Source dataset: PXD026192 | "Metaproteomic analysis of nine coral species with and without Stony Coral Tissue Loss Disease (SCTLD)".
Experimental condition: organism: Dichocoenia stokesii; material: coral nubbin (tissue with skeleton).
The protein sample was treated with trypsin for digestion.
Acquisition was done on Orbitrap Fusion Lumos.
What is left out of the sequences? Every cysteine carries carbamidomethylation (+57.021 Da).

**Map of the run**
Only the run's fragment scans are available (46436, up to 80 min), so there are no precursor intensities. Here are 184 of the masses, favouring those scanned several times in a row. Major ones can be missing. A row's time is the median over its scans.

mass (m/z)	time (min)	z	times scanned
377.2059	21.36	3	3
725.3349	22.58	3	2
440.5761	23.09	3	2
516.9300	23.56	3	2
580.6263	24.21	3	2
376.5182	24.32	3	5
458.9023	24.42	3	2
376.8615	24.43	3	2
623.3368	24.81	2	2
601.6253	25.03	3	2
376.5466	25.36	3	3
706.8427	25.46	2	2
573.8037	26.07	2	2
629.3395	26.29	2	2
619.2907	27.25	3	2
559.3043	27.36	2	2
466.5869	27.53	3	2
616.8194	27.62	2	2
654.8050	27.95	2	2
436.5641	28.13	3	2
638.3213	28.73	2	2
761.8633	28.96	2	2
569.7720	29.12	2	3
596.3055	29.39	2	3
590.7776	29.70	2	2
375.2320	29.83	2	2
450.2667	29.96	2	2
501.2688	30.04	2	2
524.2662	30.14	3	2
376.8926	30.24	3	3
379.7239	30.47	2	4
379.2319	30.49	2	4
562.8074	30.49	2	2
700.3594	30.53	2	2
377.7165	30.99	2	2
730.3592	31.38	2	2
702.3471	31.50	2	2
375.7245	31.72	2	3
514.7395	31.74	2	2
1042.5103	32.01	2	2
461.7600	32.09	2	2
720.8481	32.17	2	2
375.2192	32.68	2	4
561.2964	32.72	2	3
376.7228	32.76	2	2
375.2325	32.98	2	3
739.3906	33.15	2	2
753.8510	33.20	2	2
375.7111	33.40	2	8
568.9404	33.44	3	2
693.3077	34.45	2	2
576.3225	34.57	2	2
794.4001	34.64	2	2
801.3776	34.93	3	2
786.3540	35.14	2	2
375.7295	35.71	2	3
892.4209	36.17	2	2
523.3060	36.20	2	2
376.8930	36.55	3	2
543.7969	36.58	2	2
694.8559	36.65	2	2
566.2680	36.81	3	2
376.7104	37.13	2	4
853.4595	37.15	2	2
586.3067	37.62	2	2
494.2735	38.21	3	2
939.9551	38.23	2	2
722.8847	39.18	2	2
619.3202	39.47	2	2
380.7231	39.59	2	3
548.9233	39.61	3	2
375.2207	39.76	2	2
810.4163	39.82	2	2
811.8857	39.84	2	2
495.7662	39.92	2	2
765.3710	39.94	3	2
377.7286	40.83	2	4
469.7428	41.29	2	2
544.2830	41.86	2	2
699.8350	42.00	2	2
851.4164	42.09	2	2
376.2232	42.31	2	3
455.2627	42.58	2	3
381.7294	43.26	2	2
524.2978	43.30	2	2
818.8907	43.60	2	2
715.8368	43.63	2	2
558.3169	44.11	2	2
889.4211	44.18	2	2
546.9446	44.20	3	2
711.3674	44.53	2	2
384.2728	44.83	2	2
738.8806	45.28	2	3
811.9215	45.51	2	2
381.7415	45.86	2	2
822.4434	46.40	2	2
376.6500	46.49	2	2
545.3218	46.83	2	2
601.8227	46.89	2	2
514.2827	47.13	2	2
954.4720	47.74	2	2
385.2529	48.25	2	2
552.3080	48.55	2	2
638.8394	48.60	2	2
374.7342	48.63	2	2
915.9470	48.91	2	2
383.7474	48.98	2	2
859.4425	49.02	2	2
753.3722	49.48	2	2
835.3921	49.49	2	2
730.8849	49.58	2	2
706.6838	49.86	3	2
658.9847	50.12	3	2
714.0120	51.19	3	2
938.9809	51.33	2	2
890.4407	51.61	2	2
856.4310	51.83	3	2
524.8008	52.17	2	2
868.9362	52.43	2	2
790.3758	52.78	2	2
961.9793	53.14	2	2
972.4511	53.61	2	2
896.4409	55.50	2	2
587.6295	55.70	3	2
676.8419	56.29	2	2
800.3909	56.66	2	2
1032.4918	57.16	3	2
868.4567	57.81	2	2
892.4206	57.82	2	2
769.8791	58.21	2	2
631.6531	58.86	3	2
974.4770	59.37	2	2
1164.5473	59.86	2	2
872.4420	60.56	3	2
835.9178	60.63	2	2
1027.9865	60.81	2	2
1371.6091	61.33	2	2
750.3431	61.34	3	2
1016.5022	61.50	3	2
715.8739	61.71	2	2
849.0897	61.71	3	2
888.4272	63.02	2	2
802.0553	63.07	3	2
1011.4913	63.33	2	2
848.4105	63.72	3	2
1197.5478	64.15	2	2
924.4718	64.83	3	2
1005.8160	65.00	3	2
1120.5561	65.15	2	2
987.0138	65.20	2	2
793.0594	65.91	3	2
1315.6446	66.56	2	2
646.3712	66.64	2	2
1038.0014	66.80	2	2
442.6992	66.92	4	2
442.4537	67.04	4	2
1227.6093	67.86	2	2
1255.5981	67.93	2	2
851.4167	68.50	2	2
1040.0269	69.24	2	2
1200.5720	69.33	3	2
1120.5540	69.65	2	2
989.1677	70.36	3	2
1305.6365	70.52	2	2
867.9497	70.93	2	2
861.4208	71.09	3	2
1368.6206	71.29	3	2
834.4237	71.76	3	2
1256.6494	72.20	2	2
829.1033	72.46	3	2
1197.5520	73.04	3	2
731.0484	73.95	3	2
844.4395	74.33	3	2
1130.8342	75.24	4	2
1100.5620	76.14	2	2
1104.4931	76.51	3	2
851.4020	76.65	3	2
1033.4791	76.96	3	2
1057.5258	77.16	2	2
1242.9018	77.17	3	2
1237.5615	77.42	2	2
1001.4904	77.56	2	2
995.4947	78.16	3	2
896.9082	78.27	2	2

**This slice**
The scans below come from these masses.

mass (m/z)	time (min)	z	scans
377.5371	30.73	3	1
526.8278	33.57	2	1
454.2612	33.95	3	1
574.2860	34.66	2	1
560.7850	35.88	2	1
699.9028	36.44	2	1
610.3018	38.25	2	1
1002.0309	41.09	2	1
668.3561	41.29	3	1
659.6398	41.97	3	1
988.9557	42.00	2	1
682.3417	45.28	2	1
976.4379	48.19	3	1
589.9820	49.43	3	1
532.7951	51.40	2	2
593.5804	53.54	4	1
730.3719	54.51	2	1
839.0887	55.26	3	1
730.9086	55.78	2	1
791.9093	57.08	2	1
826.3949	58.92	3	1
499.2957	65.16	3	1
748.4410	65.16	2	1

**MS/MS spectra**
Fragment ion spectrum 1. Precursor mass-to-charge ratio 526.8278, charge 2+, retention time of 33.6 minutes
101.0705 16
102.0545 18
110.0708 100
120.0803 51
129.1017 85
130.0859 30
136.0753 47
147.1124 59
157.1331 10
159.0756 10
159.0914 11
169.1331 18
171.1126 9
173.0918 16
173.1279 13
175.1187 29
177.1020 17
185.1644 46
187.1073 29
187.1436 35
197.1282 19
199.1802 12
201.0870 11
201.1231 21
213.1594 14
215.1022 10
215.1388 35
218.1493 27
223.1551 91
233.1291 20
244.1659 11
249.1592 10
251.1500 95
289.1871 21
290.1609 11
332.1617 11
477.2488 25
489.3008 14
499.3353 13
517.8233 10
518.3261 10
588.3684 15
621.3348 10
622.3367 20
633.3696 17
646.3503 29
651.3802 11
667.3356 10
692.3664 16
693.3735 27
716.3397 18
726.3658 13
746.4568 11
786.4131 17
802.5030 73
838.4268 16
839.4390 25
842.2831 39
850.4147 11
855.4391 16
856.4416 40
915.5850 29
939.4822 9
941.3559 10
Peak identities: y1 (147.11), y2 (218.15), y3 (289.19), y5 (489.30), y6 (588.37), y8 (802.50), y9 (915.59), b2 (251.15), b6 (651.38), y1-H2O (129.10), y1-NH3 (130.09), y2-NH3 (201.12), b6-H2O (633.37), b7-H2O (746.46), a2 (223.16), p-H2O++ (517.82), Imm-H (110.07), p-H2O++ M+1 (518.33)
Rank 1: HLTIVSLAAK
Match probability: 99%

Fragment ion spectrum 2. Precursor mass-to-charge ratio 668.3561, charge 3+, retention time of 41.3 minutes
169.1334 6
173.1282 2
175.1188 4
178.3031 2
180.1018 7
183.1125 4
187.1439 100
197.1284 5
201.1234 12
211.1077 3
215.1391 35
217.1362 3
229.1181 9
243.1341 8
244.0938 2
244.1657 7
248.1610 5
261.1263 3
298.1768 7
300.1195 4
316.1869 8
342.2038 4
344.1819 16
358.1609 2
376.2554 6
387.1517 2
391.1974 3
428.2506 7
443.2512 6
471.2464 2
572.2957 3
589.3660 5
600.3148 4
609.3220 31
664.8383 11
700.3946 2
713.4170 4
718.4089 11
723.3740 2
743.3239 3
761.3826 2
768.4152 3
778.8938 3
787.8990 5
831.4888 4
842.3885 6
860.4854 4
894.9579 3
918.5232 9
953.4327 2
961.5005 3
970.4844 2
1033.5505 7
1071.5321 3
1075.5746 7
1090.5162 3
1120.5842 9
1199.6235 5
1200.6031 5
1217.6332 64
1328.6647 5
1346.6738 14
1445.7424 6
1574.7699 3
Peak identities: y2 (248.16), y3 (376.26), y5 (589.37), y6 (718.41), y7 (831.49), y8 (918.52), y9 (1033.55), y10 (1120.58), y11 (1217.63), y11++ (609.32), y12 (1346.67), y13 (1445.74), y13++ (723.37), y14++ (787.90), y16++ (894.96), b2 (215.14), b3 (316.19), y6-H2O (700.39), y11-H2O (1199.62), y11-NH3 (1200.60), y11-H2O++ (600.31), y12-H2O (1328.66), y12-H2O++ (664.84), y14-H2O++ (778.89), b2-H2O (197.13), b3-H2O (298.18), b7-H2O (768.42), a2 (187.14), int. SI-CO (173.13), int. SI-H2O (183.11), int. SI (201.12), int. EV-H2O (211.11), int. EV (229.12), int. LE (243.13), int. EN (244.09), int. PSD (300.12), int. LEV (342.20), int. TLE (344.18), int. EVE (358.16), int. PSDS (387.15), int. TLEV (443.25), int. LEVE (471.25)
Rank 1: TITLEVEPSDSIENVKTK
Match probability: 99%

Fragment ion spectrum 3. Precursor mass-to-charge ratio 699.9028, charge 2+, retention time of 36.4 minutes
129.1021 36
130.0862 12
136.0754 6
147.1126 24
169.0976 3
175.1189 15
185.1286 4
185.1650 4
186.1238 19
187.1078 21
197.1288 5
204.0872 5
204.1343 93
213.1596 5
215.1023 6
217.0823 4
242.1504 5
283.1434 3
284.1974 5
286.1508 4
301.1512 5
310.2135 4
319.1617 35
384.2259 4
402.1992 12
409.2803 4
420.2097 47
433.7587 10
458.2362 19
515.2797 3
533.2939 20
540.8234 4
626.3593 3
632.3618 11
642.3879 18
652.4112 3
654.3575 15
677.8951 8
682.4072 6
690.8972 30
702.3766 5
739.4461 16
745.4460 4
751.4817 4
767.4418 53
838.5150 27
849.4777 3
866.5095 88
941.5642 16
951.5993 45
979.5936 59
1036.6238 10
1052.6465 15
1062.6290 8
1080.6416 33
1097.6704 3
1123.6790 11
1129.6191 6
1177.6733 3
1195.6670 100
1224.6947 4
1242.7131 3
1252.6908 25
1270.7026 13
Peak identities: y1 (147.11), y3 (319.16), y4 (420.21), y5 (533.29), y6 (632.36), y14 (1270.70), b2 (186.12), b9 (767.44), b9++ (384.23), b10 (866.51), b10++ (433.76), b11 (979.59), b12 (1080.64), b12++ (540.82), b14 (1252.69), y1-H2O (129.10), y1-NH3 (130.09), y3-H2O (301.15), y4-H2O (402.20), y5-H2O (515.28), y13-H2O (1195.67), b2-NH3 (169.10), b10-NH3 (849.48), b12-H2O (1062.63), a9 (739.45), a10 (838.52), a11 (951.60), a12 (1052.65), a14 (1224.69), p-H2O++ (690.90), int. VI-CO (185.17), int. SV (187.11), int. PV (197.13), int. VI (213.16), int. LGA (242.15)
Rank 1: KGLGAPVGSVITGDK
Match probability: 90%
Other possibilities: KGLGAPVGSVITDGK (5%)
The order of two neighbouring residues is in doubt.

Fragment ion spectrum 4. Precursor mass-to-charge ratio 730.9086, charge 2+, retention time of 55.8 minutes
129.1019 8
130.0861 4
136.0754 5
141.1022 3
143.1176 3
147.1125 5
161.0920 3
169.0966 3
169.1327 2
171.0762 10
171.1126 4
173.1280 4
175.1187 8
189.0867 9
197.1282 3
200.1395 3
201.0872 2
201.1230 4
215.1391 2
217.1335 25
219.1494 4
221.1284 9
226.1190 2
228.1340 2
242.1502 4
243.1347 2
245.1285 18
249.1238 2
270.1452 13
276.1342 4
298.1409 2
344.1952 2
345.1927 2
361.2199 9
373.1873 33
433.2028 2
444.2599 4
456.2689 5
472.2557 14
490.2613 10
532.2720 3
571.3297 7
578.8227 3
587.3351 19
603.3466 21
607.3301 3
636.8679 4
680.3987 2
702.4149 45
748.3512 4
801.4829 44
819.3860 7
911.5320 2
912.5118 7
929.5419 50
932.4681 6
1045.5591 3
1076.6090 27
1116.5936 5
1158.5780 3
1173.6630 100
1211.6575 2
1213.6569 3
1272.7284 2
Peak identities: y1 (175.12), y3 (361.22), y4 (490.26), y5 (603.35), y6 (702.41), y7 (801.48), y8 (929.54), y9 (1076.61), y10 (1173.66), y10++ (587.34), y11 (1272.73), y11++ (636.87), b2 (189.09), b5 (532.27), y3-NH3 (344.20), y4-H2O (472.26), y8-H2O (911.53), y8-NH3 (912.51), y8-H2O++ (456.27), y10-NH3++ (578.82), b2-H2O (171.08), b3-H2O (270.15), a2 (161.09), int. VP-CO (169.13), int. TV-CO (173.13), int. VP (197.13), int. QV-CO (200.14), int. TV (201.12), int. IE-CO (215.14), int. PF-CO (217.13), int. QV (228.13), int. IE (243.13), int. PF (245.13), int. FQ (276.13), int. PFQ (373.19)
Rank 1: STVPFQVVIESVR
Match probability: 99%

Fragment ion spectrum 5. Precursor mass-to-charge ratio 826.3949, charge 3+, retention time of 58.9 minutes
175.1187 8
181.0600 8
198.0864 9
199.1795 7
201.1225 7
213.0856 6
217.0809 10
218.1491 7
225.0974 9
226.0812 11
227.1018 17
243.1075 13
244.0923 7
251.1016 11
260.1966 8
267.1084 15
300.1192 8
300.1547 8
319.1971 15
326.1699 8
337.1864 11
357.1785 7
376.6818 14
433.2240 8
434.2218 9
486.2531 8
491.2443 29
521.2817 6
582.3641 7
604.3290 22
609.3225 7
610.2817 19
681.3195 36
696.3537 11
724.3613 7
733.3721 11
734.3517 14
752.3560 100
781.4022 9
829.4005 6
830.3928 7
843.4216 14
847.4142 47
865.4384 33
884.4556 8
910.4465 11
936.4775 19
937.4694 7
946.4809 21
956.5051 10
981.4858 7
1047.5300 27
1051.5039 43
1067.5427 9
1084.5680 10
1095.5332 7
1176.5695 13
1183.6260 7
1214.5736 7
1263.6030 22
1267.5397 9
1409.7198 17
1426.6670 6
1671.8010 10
Peak identities: y2 (218.15), y3 (319.20), y4 (434.22), y5 (491.24), y6 (604.33), y7 (733.37), y8 (847.41), y9 (946.48), y10 (1047.53), y11 (1176.57), y12 (1263.60), y13 (1426.67), b2 (267.11), b5 (610.28), b6 (681.32), b7 (752.36), b7++ (376.68), b8 (865.44), b8++ (433.22), b9 (936.48), b10 (1051.50), b11 (1214.57), y2-NH3 (201.12), y8-H2O (829.40), y8-NH3 (830.39), b7-H2O (734.35), a7 (724.36), int. SE (217.08), int. NE-H2O (226.08), int. NE (244.09), int. YS (251.10), int. IAD (300.15), int. NEL (357.18)
Rank 1: HETLEAAIADYSETVNELGDTAK
Match probability: 99%

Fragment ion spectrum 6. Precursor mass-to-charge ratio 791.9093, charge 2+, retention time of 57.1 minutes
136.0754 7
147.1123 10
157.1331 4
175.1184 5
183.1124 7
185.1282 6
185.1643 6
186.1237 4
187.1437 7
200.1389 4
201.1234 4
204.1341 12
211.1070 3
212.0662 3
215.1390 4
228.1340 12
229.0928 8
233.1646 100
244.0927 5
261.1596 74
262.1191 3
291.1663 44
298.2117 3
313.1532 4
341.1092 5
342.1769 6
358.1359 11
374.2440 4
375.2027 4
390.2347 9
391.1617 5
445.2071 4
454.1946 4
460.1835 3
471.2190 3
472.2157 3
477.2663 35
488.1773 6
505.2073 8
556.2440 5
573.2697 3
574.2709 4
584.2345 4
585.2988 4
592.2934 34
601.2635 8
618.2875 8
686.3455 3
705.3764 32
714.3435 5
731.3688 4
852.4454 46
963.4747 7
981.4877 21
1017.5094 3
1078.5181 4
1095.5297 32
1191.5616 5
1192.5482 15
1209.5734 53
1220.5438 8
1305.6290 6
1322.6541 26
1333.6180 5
Peak identities: none
Rank 1: none found

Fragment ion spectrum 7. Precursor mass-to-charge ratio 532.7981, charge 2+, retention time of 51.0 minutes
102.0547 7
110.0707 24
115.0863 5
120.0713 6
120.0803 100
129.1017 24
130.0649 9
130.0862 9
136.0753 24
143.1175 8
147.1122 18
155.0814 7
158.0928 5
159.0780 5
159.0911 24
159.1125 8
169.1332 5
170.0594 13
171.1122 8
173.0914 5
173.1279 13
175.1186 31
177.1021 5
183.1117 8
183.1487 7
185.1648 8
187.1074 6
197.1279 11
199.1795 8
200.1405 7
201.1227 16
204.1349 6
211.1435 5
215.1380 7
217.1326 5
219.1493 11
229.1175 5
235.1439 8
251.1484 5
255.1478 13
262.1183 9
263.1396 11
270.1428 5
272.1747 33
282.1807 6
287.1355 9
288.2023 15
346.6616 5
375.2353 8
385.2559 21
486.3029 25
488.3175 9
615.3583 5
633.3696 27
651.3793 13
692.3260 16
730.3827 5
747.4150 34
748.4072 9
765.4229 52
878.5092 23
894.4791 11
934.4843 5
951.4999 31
Peak identities: y1 (175.12), y2 (288.20), y3 (385.26), y4 (486.30), y5 (633.37), y6 (747.42), y7 (894.48), y8 (951.50), b2 (171.11), y1-NH3 (158.09), y4-NH3++ (235.14), y5-H2O (615.36), y6-NH3 (730.38), y8-NH3 (934.48), a2 (143.12), Imm-F (120.08)
Rank 1: LGFNFTPLR
Match probability: 99%

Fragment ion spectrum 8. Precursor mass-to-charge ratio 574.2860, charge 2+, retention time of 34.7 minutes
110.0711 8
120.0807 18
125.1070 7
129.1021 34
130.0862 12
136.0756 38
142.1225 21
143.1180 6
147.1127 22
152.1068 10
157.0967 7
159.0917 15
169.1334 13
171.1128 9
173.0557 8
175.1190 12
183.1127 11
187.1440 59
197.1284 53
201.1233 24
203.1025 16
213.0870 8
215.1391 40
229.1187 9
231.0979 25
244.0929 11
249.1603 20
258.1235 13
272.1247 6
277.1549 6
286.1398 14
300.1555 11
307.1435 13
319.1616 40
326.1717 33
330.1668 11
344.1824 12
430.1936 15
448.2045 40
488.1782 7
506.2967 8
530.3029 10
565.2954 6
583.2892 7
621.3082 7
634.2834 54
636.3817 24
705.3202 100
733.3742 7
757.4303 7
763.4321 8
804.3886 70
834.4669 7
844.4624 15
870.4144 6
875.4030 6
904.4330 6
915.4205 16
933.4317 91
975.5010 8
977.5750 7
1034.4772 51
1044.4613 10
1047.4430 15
Peak identities: y1 (147.11), y3 (319.16), y4 (448.20), y5 (634.28), y6 (705.32), y7 (804.39), y8 (933.43), y9 (1034.48), b2 (215.14), b3 (344.18), y1-H2O (129.10), y1-NH3 (130.09), y4-H2O (430.19), y8-H2O (915.42), b2-H2O (197.13), b3-H2O (326.17), a2 (187.14), int. VA-CO (143.12), int. VA (171.11), int. GD (173.06), int. EV-CO (201.12), int. TE-CO (203.10), int. TE-H2O (213.09), int. EV (229.12), int. TE (231.10), int. AW (258.12), int. EVA (300.16), int. TEV (330.17), int. WEGD (488.18), Imm-W (159.09)
Rank 1: LTEVAWEGDK
Match probability: 99%

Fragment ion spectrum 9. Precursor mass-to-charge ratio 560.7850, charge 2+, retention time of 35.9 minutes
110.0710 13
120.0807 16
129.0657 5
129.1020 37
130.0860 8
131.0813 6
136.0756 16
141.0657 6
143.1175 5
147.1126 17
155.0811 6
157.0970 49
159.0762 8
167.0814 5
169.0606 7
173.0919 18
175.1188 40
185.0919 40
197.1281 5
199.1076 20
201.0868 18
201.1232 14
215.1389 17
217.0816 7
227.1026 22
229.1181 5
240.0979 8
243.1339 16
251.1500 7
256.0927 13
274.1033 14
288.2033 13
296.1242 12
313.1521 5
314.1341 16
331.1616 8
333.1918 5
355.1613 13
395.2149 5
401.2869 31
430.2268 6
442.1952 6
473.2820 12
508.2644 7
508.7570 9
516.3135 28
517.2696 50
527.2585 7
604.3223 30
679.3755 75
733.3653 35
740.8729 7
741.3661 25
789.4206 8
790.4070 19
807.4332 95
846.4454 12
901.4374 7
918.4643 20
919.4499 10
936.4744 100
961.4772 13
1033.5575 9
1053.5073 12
Peak identities: y1 (175.12), y2 (288.20), y3 (401.29), y4 (516.31), y5 (679.38), y6 (807.43), y7 (936.47), y8++ (517.27), b2 (185.09), b3 (314.13), b4 (442.20), y6-H2O (789.42), y6-NH3 (790.41), y6-H2O++ (395.21), y7-H2O (918.46), y7-NH3 (919.45), y8-H2O++ (508.26), y8-NH3++ (508.76), b2-H2O (167.08), b3-H2O (296.12), a2 (157.10), int. PE-CO (199.11), int. DL-CO (201.12), int. PE (227.10), int. DL (229.12), int. PEQ (355.16), Imm-Y (136.08)
Rank 1: SPEQYDLIR
Match probability: 99%

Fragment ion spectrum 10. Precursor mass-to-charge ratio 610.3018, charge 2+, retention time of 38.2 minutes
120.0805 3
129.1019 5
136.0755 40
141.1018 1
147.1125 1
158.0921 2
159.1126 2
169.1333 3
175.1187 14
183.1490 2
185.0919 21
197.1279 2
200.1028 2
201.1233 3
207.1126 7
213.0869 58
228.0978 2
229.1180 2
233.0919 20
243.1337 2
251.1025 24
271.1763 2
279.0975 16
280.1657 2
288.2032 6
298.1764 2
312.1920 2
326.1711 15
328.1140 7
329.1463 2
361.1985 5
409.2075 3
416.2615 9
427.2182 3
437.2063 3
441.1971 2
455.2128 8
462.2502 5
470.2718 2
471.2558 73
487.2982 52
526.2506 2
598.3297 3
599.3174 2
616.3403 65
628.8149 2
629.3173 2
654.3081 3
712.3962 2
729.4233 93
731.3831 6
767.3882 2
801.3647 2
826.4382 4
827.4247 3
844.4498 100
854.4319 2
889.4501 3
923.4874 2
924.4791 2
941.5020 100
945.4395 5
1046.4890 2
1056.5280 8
Peak identities: y1 (175.12), y2 (288.20), y3 (416.26), y4 (487.30), y5 (616.34), y6 (729.42), y7 (844.45), y8 (941.50), y8++ (471.26), y9 (1056.53), b2 (279.10), y1-NH3 (158.09), y2-NH3 (271.18), y4-NH3 (470.27), y5-H2O (598.33), y5-NH3 (599.32), y6-NH3 (712.40), y7-H2O (826.44), y7-NH3 (827.42), y8-H2O (923.49), y8-NH3 (924.48), y8-H2O++ (462.25), a2 (251.10), int. DP-CO (185.09), int. AQ (200.10), int. DL-CO (201.12), int. DP (213.09), int. DL (229.12), int. LE (243.13), int. PDL (326.17), int. DPD (328.11), int. EAQ (329.15), int. DPDL (441.20), int. PDLE (455.21), int. PDLEA (526.25), int. PDLEAQ (654.31), Imm-Y (136.08)
Rank 1: YDPDLEAQIR
Match probability: 99%

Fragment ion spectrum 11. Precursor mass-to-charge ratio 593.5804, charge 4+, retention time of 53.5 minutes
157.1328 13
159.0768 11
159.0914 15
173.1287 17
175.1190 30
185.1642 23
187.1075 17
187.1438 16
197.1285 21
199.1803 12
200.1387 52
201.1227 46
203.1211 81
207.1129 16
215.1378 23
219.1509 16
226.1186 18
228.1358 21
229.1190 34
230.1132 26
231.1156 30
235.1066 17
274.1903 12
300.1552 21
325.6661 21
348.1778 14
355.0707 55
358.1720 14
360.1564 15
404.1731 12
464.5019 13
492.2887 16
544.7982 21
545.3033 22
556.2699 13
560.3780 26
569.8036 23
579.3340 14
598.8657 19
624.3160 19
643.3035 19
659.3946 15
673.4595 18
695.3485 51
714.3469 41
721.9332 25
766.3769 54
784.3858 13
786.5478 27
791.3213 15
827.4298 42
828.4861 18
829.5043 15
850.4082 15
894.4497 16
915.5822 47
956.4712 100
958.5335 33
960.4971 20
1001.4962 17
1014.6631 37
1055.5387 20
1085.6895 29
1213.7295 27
Peak identities: y5 (560.38), y6 (673.46), y7 (786.55), y8 (915.58), y9 (1014.66), y10 (1085.69), y11 (1213.73), y13++ (721.93), b2 (159.08), b6 (624.32), b7 (695.35), b7++ (348.18), b8 (766.38), y11-NH3++ (598.87), b15-H2O++ (784.39), int. AVE (300.16), int. TQQ (358.17)
Rank 1: TGHLSQAAYTQQAVEILTALKK
Match probability: 98%

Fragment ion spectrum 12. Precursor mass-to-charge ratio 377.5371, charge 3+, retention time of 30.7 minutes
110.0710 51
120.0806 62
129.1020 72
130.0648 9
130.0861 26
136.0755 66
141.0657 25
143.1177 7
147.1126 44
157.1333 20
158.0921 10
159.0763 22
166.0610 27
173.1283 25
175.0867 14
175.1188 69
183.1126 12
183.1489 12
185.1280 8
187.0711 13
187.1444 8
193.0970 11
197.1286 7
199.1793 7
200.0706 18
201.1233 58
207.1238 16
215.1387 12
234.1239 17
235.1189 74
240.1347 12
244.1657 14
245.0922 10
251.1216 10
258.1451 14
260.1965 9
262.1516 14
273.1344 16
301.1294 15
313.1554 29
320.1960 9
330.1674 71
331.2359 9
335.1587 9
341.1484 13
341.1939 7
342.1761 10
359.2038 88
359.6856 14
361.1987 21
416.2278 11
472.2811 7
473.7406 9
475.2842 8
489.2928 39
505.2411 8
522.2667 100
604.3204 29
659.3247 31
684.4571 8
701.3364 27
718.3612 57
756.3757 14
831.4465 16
Peak identities: y1 (175.12), y2 (361.20), y3 (489.29), y4 (604.32), y5 (718.36), y5++ (359.69), y6 (831.45), y6++ (416.23), y7++ (473.74), b2 (185.13), y1-NH3 (158.09), y5-NH3 (701.34), a2 (157.13)
Rank 1: LADLNDKWR
Match probability: 99%

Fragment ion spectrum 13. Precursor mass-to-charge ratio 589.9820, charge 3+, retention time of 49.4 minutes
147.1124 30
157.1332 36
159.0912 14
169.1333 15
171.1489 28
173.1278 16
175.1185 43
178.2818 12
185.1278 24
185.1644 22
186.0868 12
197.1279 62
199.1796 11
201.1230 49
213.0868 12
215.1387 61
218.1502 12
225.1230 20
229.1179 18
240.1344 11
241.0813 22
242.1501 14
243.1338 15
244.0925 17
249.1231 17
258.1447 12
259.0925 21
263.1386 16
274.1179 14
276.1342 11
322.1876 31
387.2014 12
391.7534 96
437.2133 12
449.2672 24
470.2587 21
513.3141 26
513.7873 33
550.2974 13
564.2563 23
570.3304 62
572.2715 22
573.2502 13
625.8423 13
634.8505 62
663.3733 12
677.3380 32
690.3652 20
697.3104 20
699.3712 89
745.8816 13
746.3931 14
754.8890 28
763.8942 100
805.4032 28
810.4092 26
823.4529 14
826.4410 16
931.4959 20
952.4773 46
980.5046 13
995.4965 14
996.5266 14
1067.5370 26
Peak identities: y1 (175.12), y4 (513.31), y6++ (391.75), y7++ (449.27), y8++ (513.79), y9++ (570.33), y10++ (634.85), y11++ (699.37), y12++ (763.89), b2 (242.15), y10-H2O++ (625.84), y11-H2O++ (690.37), y12-H2O++ (754.89), b2-NH3 (225.12)
Rank 1: QLEEELEN(deam)LRPQLR
Match probability: 98%

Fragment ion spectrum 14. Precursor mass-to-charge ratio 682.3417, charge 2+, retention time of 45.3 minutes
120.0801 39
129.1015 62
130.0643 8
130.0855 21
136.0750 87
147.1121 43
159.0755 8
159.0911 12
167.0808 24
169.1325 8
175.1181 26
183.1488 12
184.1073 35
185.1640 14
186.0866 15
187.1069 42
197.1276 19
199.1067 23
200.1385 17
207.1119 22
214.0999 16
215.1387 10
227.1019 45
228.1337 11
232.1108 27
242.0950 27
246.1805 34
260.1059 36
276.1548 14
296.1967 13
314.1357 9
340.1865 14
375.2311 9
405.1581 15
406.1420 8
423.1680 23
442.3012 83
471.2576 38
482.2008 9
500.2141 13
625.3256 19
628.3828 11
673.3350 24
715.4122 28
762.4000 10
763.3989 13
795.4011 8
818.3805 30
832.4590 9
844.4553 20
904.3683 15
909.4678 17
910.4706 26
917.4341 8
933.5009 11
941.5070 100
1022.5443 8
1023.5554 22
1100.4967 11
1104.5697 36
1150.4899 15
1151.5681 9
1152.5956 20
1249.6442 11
Peak identities: y1 (147.11), y2 (246.18), y4 (442.30), y5 (628.38), y6 (715.41), y7 (844.46), y8 (941.51), y8++ (471.26), y9 (1104.57), b2 (260.11), b3 (423.17), y1-H2O (129.10), y1-NH3 (130.09), b2-H2O (242.10), b3-H2O (405.16), b3-NH3 (406.14), b7-H2O (904.37), a2 (232.11), p-H2O++ (673.34), int. PV-CO (169.13), int. PV (197.13), int. PE-CO (199.11), int. PE (227.10), int. PVV (296.20), int. PES (314.14), int. PESW (500.21), Imm-Y (136.08), Imm-W (159.09)
Rank 1: QMYPESWPVVK
Match probability: 99%

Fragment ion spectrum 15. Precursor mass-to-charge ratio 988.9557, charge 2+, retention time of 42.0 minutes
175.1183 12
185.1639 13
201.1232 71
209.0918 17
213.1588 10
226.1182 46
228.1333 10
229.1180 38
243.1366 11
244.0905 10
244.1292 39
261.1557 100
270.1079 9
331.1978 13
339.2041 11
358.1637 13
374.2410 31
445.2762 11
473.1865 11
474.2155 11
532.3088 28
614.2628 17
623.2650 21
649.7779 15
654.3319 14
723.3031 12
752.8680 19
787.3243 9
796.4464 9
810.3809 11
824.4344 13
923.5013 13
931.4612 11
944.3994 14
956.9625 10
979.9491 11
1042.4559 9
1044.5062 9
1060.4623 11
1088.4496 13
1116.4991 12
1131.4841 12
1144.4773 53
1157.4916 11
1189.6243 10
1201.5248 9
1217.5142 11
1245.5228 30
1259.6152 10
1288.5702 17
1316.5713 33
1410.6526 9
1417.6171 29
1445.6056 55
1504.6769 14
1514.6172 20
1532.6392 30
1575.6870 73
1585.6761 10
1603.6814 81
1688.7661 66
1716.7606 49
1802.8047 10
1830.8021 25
Peak identities: y2 (261.16), y3 (374.24), y4 (445.28), y5 (532.31), y11 (1189.62), y14++ (752.87), y15++ (810.38), b2 (229.12), b3 (358.16), b4 (473.19), b8 (944.40), b10 (1144.48), b11 (1245.52), b11++ (623.27), b12 (1316.57), b13 (1445.61), b13++ (723.30), b14 (1532.64), b15 (1603.68), b16 (1716.76), b17 (1830.80), y2-NH3 (244.13), b11-H2O++ (614.26), b12-H2O++ (649.78), b14-H2O (1514.62), b15-H2O (1585.68), a2 (201.12), a12 (1288.57), a13 (1417.62), a15 (1575.69), a16 (1688.77), a17 (1802.80), p-H2O++ (979.95), int. LN (228.13), int. LE (243.14)
Rank 1: DLEDAEDRAETAESALNK
Match probability: 99%

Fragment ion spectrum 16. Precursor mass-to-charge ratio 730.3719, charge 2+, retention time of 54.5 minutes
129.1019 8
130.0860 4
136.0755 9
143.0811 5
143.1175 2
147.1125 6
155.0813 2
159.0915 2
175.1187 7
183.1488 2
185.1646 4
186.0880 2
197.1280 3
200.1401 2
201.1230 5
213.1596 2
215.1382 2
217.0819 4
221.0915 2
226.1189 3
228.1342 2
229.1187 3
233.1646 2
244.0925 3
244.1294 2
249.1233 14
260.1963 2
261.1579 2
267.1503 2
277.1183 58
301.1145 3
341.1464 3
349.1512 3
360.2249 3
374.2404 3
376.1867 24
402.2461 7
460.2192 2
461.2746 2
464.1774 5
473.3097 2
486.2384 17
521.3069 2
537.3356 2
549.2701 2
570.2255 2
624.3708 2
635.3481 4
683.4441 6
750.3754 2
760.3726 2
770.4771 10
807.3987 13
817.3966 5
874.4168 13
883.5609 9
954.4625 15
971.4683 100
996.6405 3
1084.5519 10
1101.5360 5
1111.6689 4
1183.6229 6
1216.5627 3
Peak identities: y1 (175.12), y3 (402.25), y6 (760.37), y7 (817.40), y8 (874.42), y9 (971.47), y9++ (486.24), y10 (1084.55), y11 (1183.62), b2 (277.12), b3 (376.19), a2 (249.12), int. PG (155.08), int. VL-CO (185.16), int. NL-CO (200.14), int. EV-CO (201.12), int. VL (213.16), int. NL (228.13), int. EV (229.12), Imm-W (159.09)
Rank 1: FEVLPGGGWDNLR
Match probability: 99%

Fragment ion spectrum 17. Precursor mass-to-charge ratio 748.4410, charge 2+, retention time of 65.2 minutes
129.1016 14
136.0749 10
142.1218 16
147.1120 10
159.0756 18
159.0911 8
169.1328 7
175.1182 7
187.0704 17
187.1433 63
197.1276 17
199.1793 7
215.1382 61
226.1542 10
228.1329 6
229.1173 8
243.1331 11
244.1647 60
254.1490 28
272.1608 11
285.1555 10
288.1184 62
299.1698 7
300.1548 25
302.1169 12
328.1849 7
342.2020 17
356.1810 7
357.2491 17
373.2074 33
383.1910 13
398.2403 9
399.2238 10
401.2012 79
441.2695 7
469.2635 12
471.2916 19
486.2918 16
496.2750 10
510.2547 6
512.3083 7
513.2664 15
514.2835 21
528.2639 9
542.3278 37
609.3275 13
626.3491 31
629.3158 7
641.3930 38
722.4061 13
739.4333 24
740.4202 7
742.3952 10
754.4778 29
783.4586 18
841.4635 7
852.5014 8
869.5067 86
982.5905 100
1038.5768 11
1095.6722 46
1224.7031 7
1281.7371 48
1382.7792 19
Peak identities: y1 (147.11), y2 (244.16), y3 (357.25), y4 (471.29), y5 (542.33), y6 (641.39), y7 (754.48), y8 (869.51), y9 (982.59), y10 (1095.67), y12 (1281.74), y13 (1382.78), b2 (215.14), b3 (272.16), b4 (401.20), b5 (514.28), b7 (742.40), y1-H2O (129.10), y2-H2O (226.15), b2-H2O (197.13), b3-H2O (254.15), b4-H2O (383.19), b5-H2O (496.28), a2 (187.14), a4 (373.21), a5 (486.29), p-H2O++ (739.43), int. TG (159.08), int. GE (187.07), int. NL (228.13), int. LD (229.12), int. EI (243.13), int. VAN (285.16), int. TGE (288.12), int. ANL (299.17), int. GEI (300.15), int. DIV (328.18), int. ILD (342.20), int. IVAN (398.24), int. DIVA (399.22), int. LDIV (441.27)
Rank 1: ITGEILDIVANLPK
Match probability: 99%

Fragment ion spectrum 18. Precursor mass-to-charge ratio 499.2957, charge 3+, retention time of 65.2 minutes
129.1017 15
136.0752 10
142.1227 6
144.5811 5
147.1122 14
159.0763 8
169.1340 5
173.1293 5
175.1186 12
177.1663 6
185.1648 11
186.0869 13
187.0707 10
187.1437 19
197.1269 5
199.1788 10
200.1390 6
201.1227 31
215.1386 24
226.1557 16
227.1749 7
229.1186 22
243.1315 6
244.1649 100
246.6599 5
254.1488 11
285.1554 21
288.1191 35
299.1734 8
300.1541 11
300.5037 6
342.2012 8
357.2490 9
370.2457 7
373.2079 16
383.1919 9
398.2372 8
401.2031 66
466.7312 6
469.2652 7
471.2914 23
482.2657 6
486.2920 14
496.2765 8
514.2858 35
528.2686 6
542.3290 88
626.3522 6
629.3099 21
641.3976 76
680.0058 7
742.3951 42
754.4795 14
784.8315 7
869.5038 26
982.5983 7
Same neutral mass as scan 17, at another charge and at about the same time. The peaks in common include that scan's y2, y3, y4, y5, y6, y7, y8 and y9.
Peak identities: y1 (147.11), y2 (244.16), y3 (357.25), y4 (471.29), y5 (542.33), y6 (641.40), y7 (754.48), y8 (869.50), y9 (982.60), b2 (215.14), b4 (401.20), b5 (514.29), b7 (742.40), y1-H2O (129.10), y2-H2O (226.16), b2-H2O (197.13), b3-H2O (254.15), b4-H2O (383.19), b5-H2O (496.28), a2 (187.14), a4 (373.21), a5 (486.29), int. TG (159.08), int. AN (186.09), int. GE (187.07), int. IL-CO (199.18), int. LD-CO (201.12), int. IL (227.17), int. LD (229.12), int. EI (243.13), int. VAN (285.16), int. TGE (288.12), int. ANL (299.17), int. GEI (300.15), int. ILD (342.20), int. IVAN (398.24)
Rank 1: ITGEILDIVANLPK
Match probability: 99%

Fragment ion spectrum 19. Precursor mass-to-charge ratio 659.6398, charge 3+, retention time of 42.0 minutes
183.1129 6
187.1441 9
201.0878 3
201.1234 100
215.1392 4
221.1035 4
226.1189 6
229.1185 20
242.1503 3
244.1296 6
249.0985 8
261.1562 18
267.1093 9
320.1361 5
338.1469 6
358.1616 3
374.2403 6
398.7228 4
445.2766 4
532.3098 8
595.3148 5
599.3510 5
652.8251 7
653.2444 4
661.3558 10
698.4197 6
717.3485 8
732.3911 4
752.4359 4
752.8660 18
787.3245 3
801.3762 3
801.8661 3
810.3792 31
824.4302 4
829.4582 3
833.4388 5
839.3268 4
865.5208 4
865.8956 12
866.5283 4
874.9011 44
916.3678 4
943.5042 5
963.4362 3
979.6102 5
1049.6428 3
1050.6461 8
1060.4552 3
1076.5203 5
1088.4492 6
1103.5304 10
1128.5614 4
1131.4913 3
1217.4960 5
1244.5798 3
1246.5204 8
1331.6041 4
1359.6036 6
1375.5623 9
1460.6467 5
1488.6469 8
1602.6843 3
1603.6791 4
The same neutral mass as scan 15, in a different charge state and at about the same time. Recurring here: scan 15's b3, b15, y2, y3, y4, y5, y14++ and y15++.
Peak identities: y2 (261.16), y3 (374.24), y4 (445.28), y5 (532.31), y6 (661.36), y7 (732.39), y8 (833.44), y11++ (595.31), y12++ (652.83), y13++ (717.35), y14++ (752.87), y15++ (810.38), y16++ (874.90), b2 (229.12), b3 (358.16), b15 (1603.68), y2-NH3 (244.13), y15-H2O++ (801.38), y15-NH3++ (801.87), y16-H2O++ (865.90), a2 (201.12), int. AE (201.09)
Rank 1: DLEDAEDRAETAESALNK
Match probability: 99%

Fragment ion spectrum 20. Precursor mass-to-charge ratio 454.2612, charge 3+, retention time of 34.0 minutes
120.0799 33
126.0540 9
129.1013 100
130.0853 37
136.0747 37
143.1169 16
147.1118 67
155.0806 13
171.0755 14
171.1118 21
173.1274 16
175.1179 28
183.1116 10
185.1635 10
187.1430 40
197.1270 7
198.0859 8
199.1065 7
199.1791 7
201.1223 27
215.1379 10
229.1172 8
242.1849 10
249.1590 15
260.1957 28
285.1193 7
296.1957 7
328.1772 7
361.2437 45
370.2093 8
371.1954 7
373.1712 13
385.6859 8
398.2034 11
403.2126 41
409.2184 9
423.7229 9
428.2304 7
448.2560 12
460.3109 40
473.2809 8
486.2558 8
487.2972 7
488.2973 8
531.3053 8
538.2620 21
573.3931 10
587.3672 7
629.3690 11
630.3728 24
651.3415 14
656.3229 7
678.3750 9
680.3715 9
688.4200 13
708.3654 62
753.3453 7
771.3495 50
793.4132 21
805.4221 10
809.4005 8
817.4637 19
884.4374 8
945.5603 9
Peak identities: y1 (147.11), y2 (260.20), y3 (361.24), y4 (460.31), y5 (573.39), y6 (688.42), y7 (817.46), y8 (945.56), y8++ (473.28), y1-H2O (129.10), y1-NH3 (130.09), y2-H2O (242.18), b2-H2O (198.09), b3-H2O (285.12), b4-H2O (398.20), b6-NH3 (656.32), b6-H2O++ (328.18), b7-NH3 (771.35), b7-H2O++ (385.69), b8-NH3 (884.44), p-H2O+++ (448.26), int. KED (373.17), int. LKED (486.26)
Rank 1: QSSLKEDIVTLK
Match probability: 99%

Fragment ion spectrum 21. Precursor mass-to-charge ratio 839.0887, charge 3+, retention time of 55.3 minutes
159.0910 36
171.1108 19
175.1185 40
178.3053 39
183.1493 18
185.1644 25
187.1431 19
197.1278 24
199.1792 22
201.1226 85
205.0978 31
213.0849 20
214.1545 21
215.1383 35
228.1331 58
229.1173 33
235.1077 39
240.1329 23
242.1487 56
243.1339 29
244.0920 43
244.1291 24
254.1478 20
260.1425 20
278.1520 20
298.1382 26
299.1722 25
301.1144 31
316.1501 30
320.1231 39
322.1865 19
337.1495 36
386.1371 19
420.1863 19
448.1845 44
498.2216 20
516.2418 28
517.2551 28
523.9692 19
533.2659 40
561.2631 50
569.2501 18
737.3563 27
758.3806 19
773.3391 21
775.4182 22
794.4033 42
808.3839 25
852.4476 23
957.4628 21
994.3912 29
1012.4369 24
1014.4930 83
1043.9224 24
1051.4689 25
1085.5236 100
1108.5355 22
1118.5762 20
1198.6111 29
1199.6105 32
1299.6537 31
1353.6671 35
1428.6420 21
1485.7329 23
Peak identities: y2 (278.15), y7 (794.40), y8 (957.46), y9 (1014.49), y10 (1085.52), y11 (1198.61), y12 (1299.65), y14 (1485.73), b2 (205.10), b3 (320.12), b4 (448.18), b5 (561.26), y2-H2O (260.14), a4 (420.19), a5 (533.27), int. LAG (242.15), int. GDQ (301.11), y11 M+1 (1199.61)
Rank 1: FGDQILQIDGETLAGYSSDKVMK
Match probability: 99%

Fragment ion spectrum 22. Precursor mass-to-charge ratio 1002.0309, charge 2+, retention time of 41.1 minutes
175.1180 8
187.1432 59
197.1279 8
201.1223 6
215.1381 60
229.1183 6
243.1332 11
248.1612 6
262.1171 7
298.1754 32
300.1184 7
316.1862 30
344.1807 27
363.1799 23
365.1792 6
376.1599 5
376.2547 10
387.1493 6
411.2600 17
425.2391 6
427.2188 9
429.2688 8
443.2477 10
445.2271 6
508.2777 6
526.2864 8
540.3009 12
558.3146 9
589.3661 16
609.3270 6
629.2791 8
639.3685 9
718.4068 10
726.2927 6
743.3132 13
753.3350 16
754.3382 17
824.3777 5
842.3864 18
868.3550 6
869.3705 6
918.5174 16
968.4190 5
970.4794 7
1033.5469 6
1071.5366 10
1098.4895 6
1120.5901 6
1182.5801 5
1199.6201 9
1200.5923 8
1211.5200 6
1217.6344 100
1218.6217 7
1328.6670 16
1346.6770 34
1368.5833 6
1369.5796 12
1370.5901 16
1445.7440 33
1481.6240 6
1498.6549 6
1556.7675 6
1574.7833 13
The same neutral mass as scan 2, in a different charge state and at about the same time. Shared peaks include that scan's y6, y8, y9, y10, y11, y11++, y12 and y13.
Peak identities: y2 (248.16), y3 (376.25), y5 (589.37), y6 (718.41), y8 (918.52), y9 (1033.55), y10 (1120.59), y11 (1217.63), y11++ (609.33), y12 (1346.68), y13 (1445.74), y14 (1574.78), b2 (215.14), b3 (316.19), b4 (429.27), b5 (558.31), y9-H2O++ (508.28), y11-H2O (1199.62), y11-NH3 (1200.59), y12-H2O (1328.67), y14-H2O (1556.77), b2-H2O (197.13), b3-H2O (298.18), b4-H2O (411.26), b5-H2O (540.30), b6-H2O (639.37), a2 (187.14), int. SI (201.12), int. EV (229.12), int. LE (243.13), int. PSD (300.12), int. TLE (344.18), int. PSDS (387.15), int. TLEV (443.25), int. PSDSIE (629.28)
Rank 1: TITLEVEPSDSIENVKTK
Match probability: 99%

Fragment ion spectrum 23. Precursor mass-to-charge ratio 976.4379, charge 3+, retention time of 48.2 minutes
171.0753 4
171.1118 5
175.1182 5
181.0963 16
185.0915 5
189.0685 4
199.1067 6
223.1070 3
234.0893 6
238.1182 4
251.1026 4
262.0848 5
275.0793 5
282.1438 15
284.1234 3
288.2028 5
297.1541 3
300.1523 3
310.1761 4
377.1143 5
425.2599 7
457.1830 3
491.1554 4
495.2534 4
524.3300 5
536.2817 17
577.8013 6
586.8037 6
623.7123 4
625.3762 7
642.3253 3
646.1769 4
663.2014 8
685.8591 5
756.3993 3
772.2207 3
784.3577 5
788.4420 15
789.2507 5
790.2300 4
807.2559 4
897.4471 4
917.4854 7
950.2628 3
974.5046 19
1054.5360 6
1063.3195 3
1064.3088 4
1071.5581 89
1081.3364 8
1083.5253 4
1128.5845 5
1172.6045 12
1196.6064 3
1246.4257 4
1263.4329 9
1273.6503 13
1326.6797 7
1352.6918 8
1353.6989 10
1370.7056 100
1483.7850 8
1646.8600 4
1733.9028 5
Peak identities: y1 (175.12), y2 (288.20), y3 (425.26), y4 (524.33), y5 (625.38), y6 (788.44), y7 (917.49), y8 (974.50), y9 (1071.56), y9++ (536.28), y10 (1172.60), y10++ (586.80), y11 (1273.65), y12 (1370.71), y12++ (685.86), y13 (1483.79), y14 (1646.86), y15 (1733.90), b2 (262.08), b3 (377.11), b4 (491.16), b6 (663.20), b8 (807.26), b10 (1081.34), y9-NH3 (1054.54), y10-H2O++ (577.80), y12-H2O (1352.69), b6-NH3 (646.18), b8-H2O (789.25), b8-NH3 (790.23), b9-NH3 (950.26), b10-H2O (1063.32), b10-NH3 (1064.31), b12-H2O (1263.43), a2 (234.09), int. PT-CO (171.11), int. PT-H2O (181.10), int. PT (199.11), int. SY-CO (223.11), int. SY (251.10), int. CN (275.08), int. PGE (284.12), y12-H2O M+1 (1353.70)
Rank 1: CTDNGDGSCNISYLPTTPGEYTVHIR
Match probability: 99%

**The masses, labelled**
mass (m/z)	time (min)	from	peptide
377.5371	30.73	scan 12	LADLNDKWR
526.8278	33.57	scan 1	HLTIVSLAAK
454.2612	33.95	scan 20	QSSLKEDIVTLK
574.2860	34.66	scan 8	LTEVAWEGDK
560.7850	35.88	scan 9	SPEQYDLIR
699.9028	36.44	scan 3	KGLGAPVGSVITGDK
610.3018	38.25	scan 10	YDPDLEAQIR
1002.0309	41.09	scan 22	TITLEVEPSDSIENVKTK
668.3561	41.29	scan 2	TITLEVEPSDSIENVKTK
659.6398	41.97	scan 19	DLEDAEDRAETAESALNK
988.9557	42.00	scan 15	DLEDAEDRAETAESALNK
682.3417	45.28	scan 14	QMYPESWPVVK
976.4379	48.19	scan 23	CTDNGDGSCNISYLPTTPGEYTVHIR
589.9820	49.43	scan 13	QLEEELEN(deam)LRPQLR
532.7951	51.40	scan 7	LGFNFTPLR
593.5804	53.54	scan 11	TGHLSQAAYTQQAVEILTALKK
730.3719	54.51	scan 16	FEVLPGGGWDNLR
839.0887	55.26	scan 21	FGDQILQIDGETLAGYSSDKVMK
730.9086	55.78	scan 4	STVPFQVVIESVR
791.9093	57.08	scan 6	unknown
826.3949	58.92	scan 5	HETLEAAIADYSETVNELGDTAK
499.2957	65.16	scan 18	ITGEILDIVANLPK
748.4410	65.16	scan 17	ITGEILDIVANLPK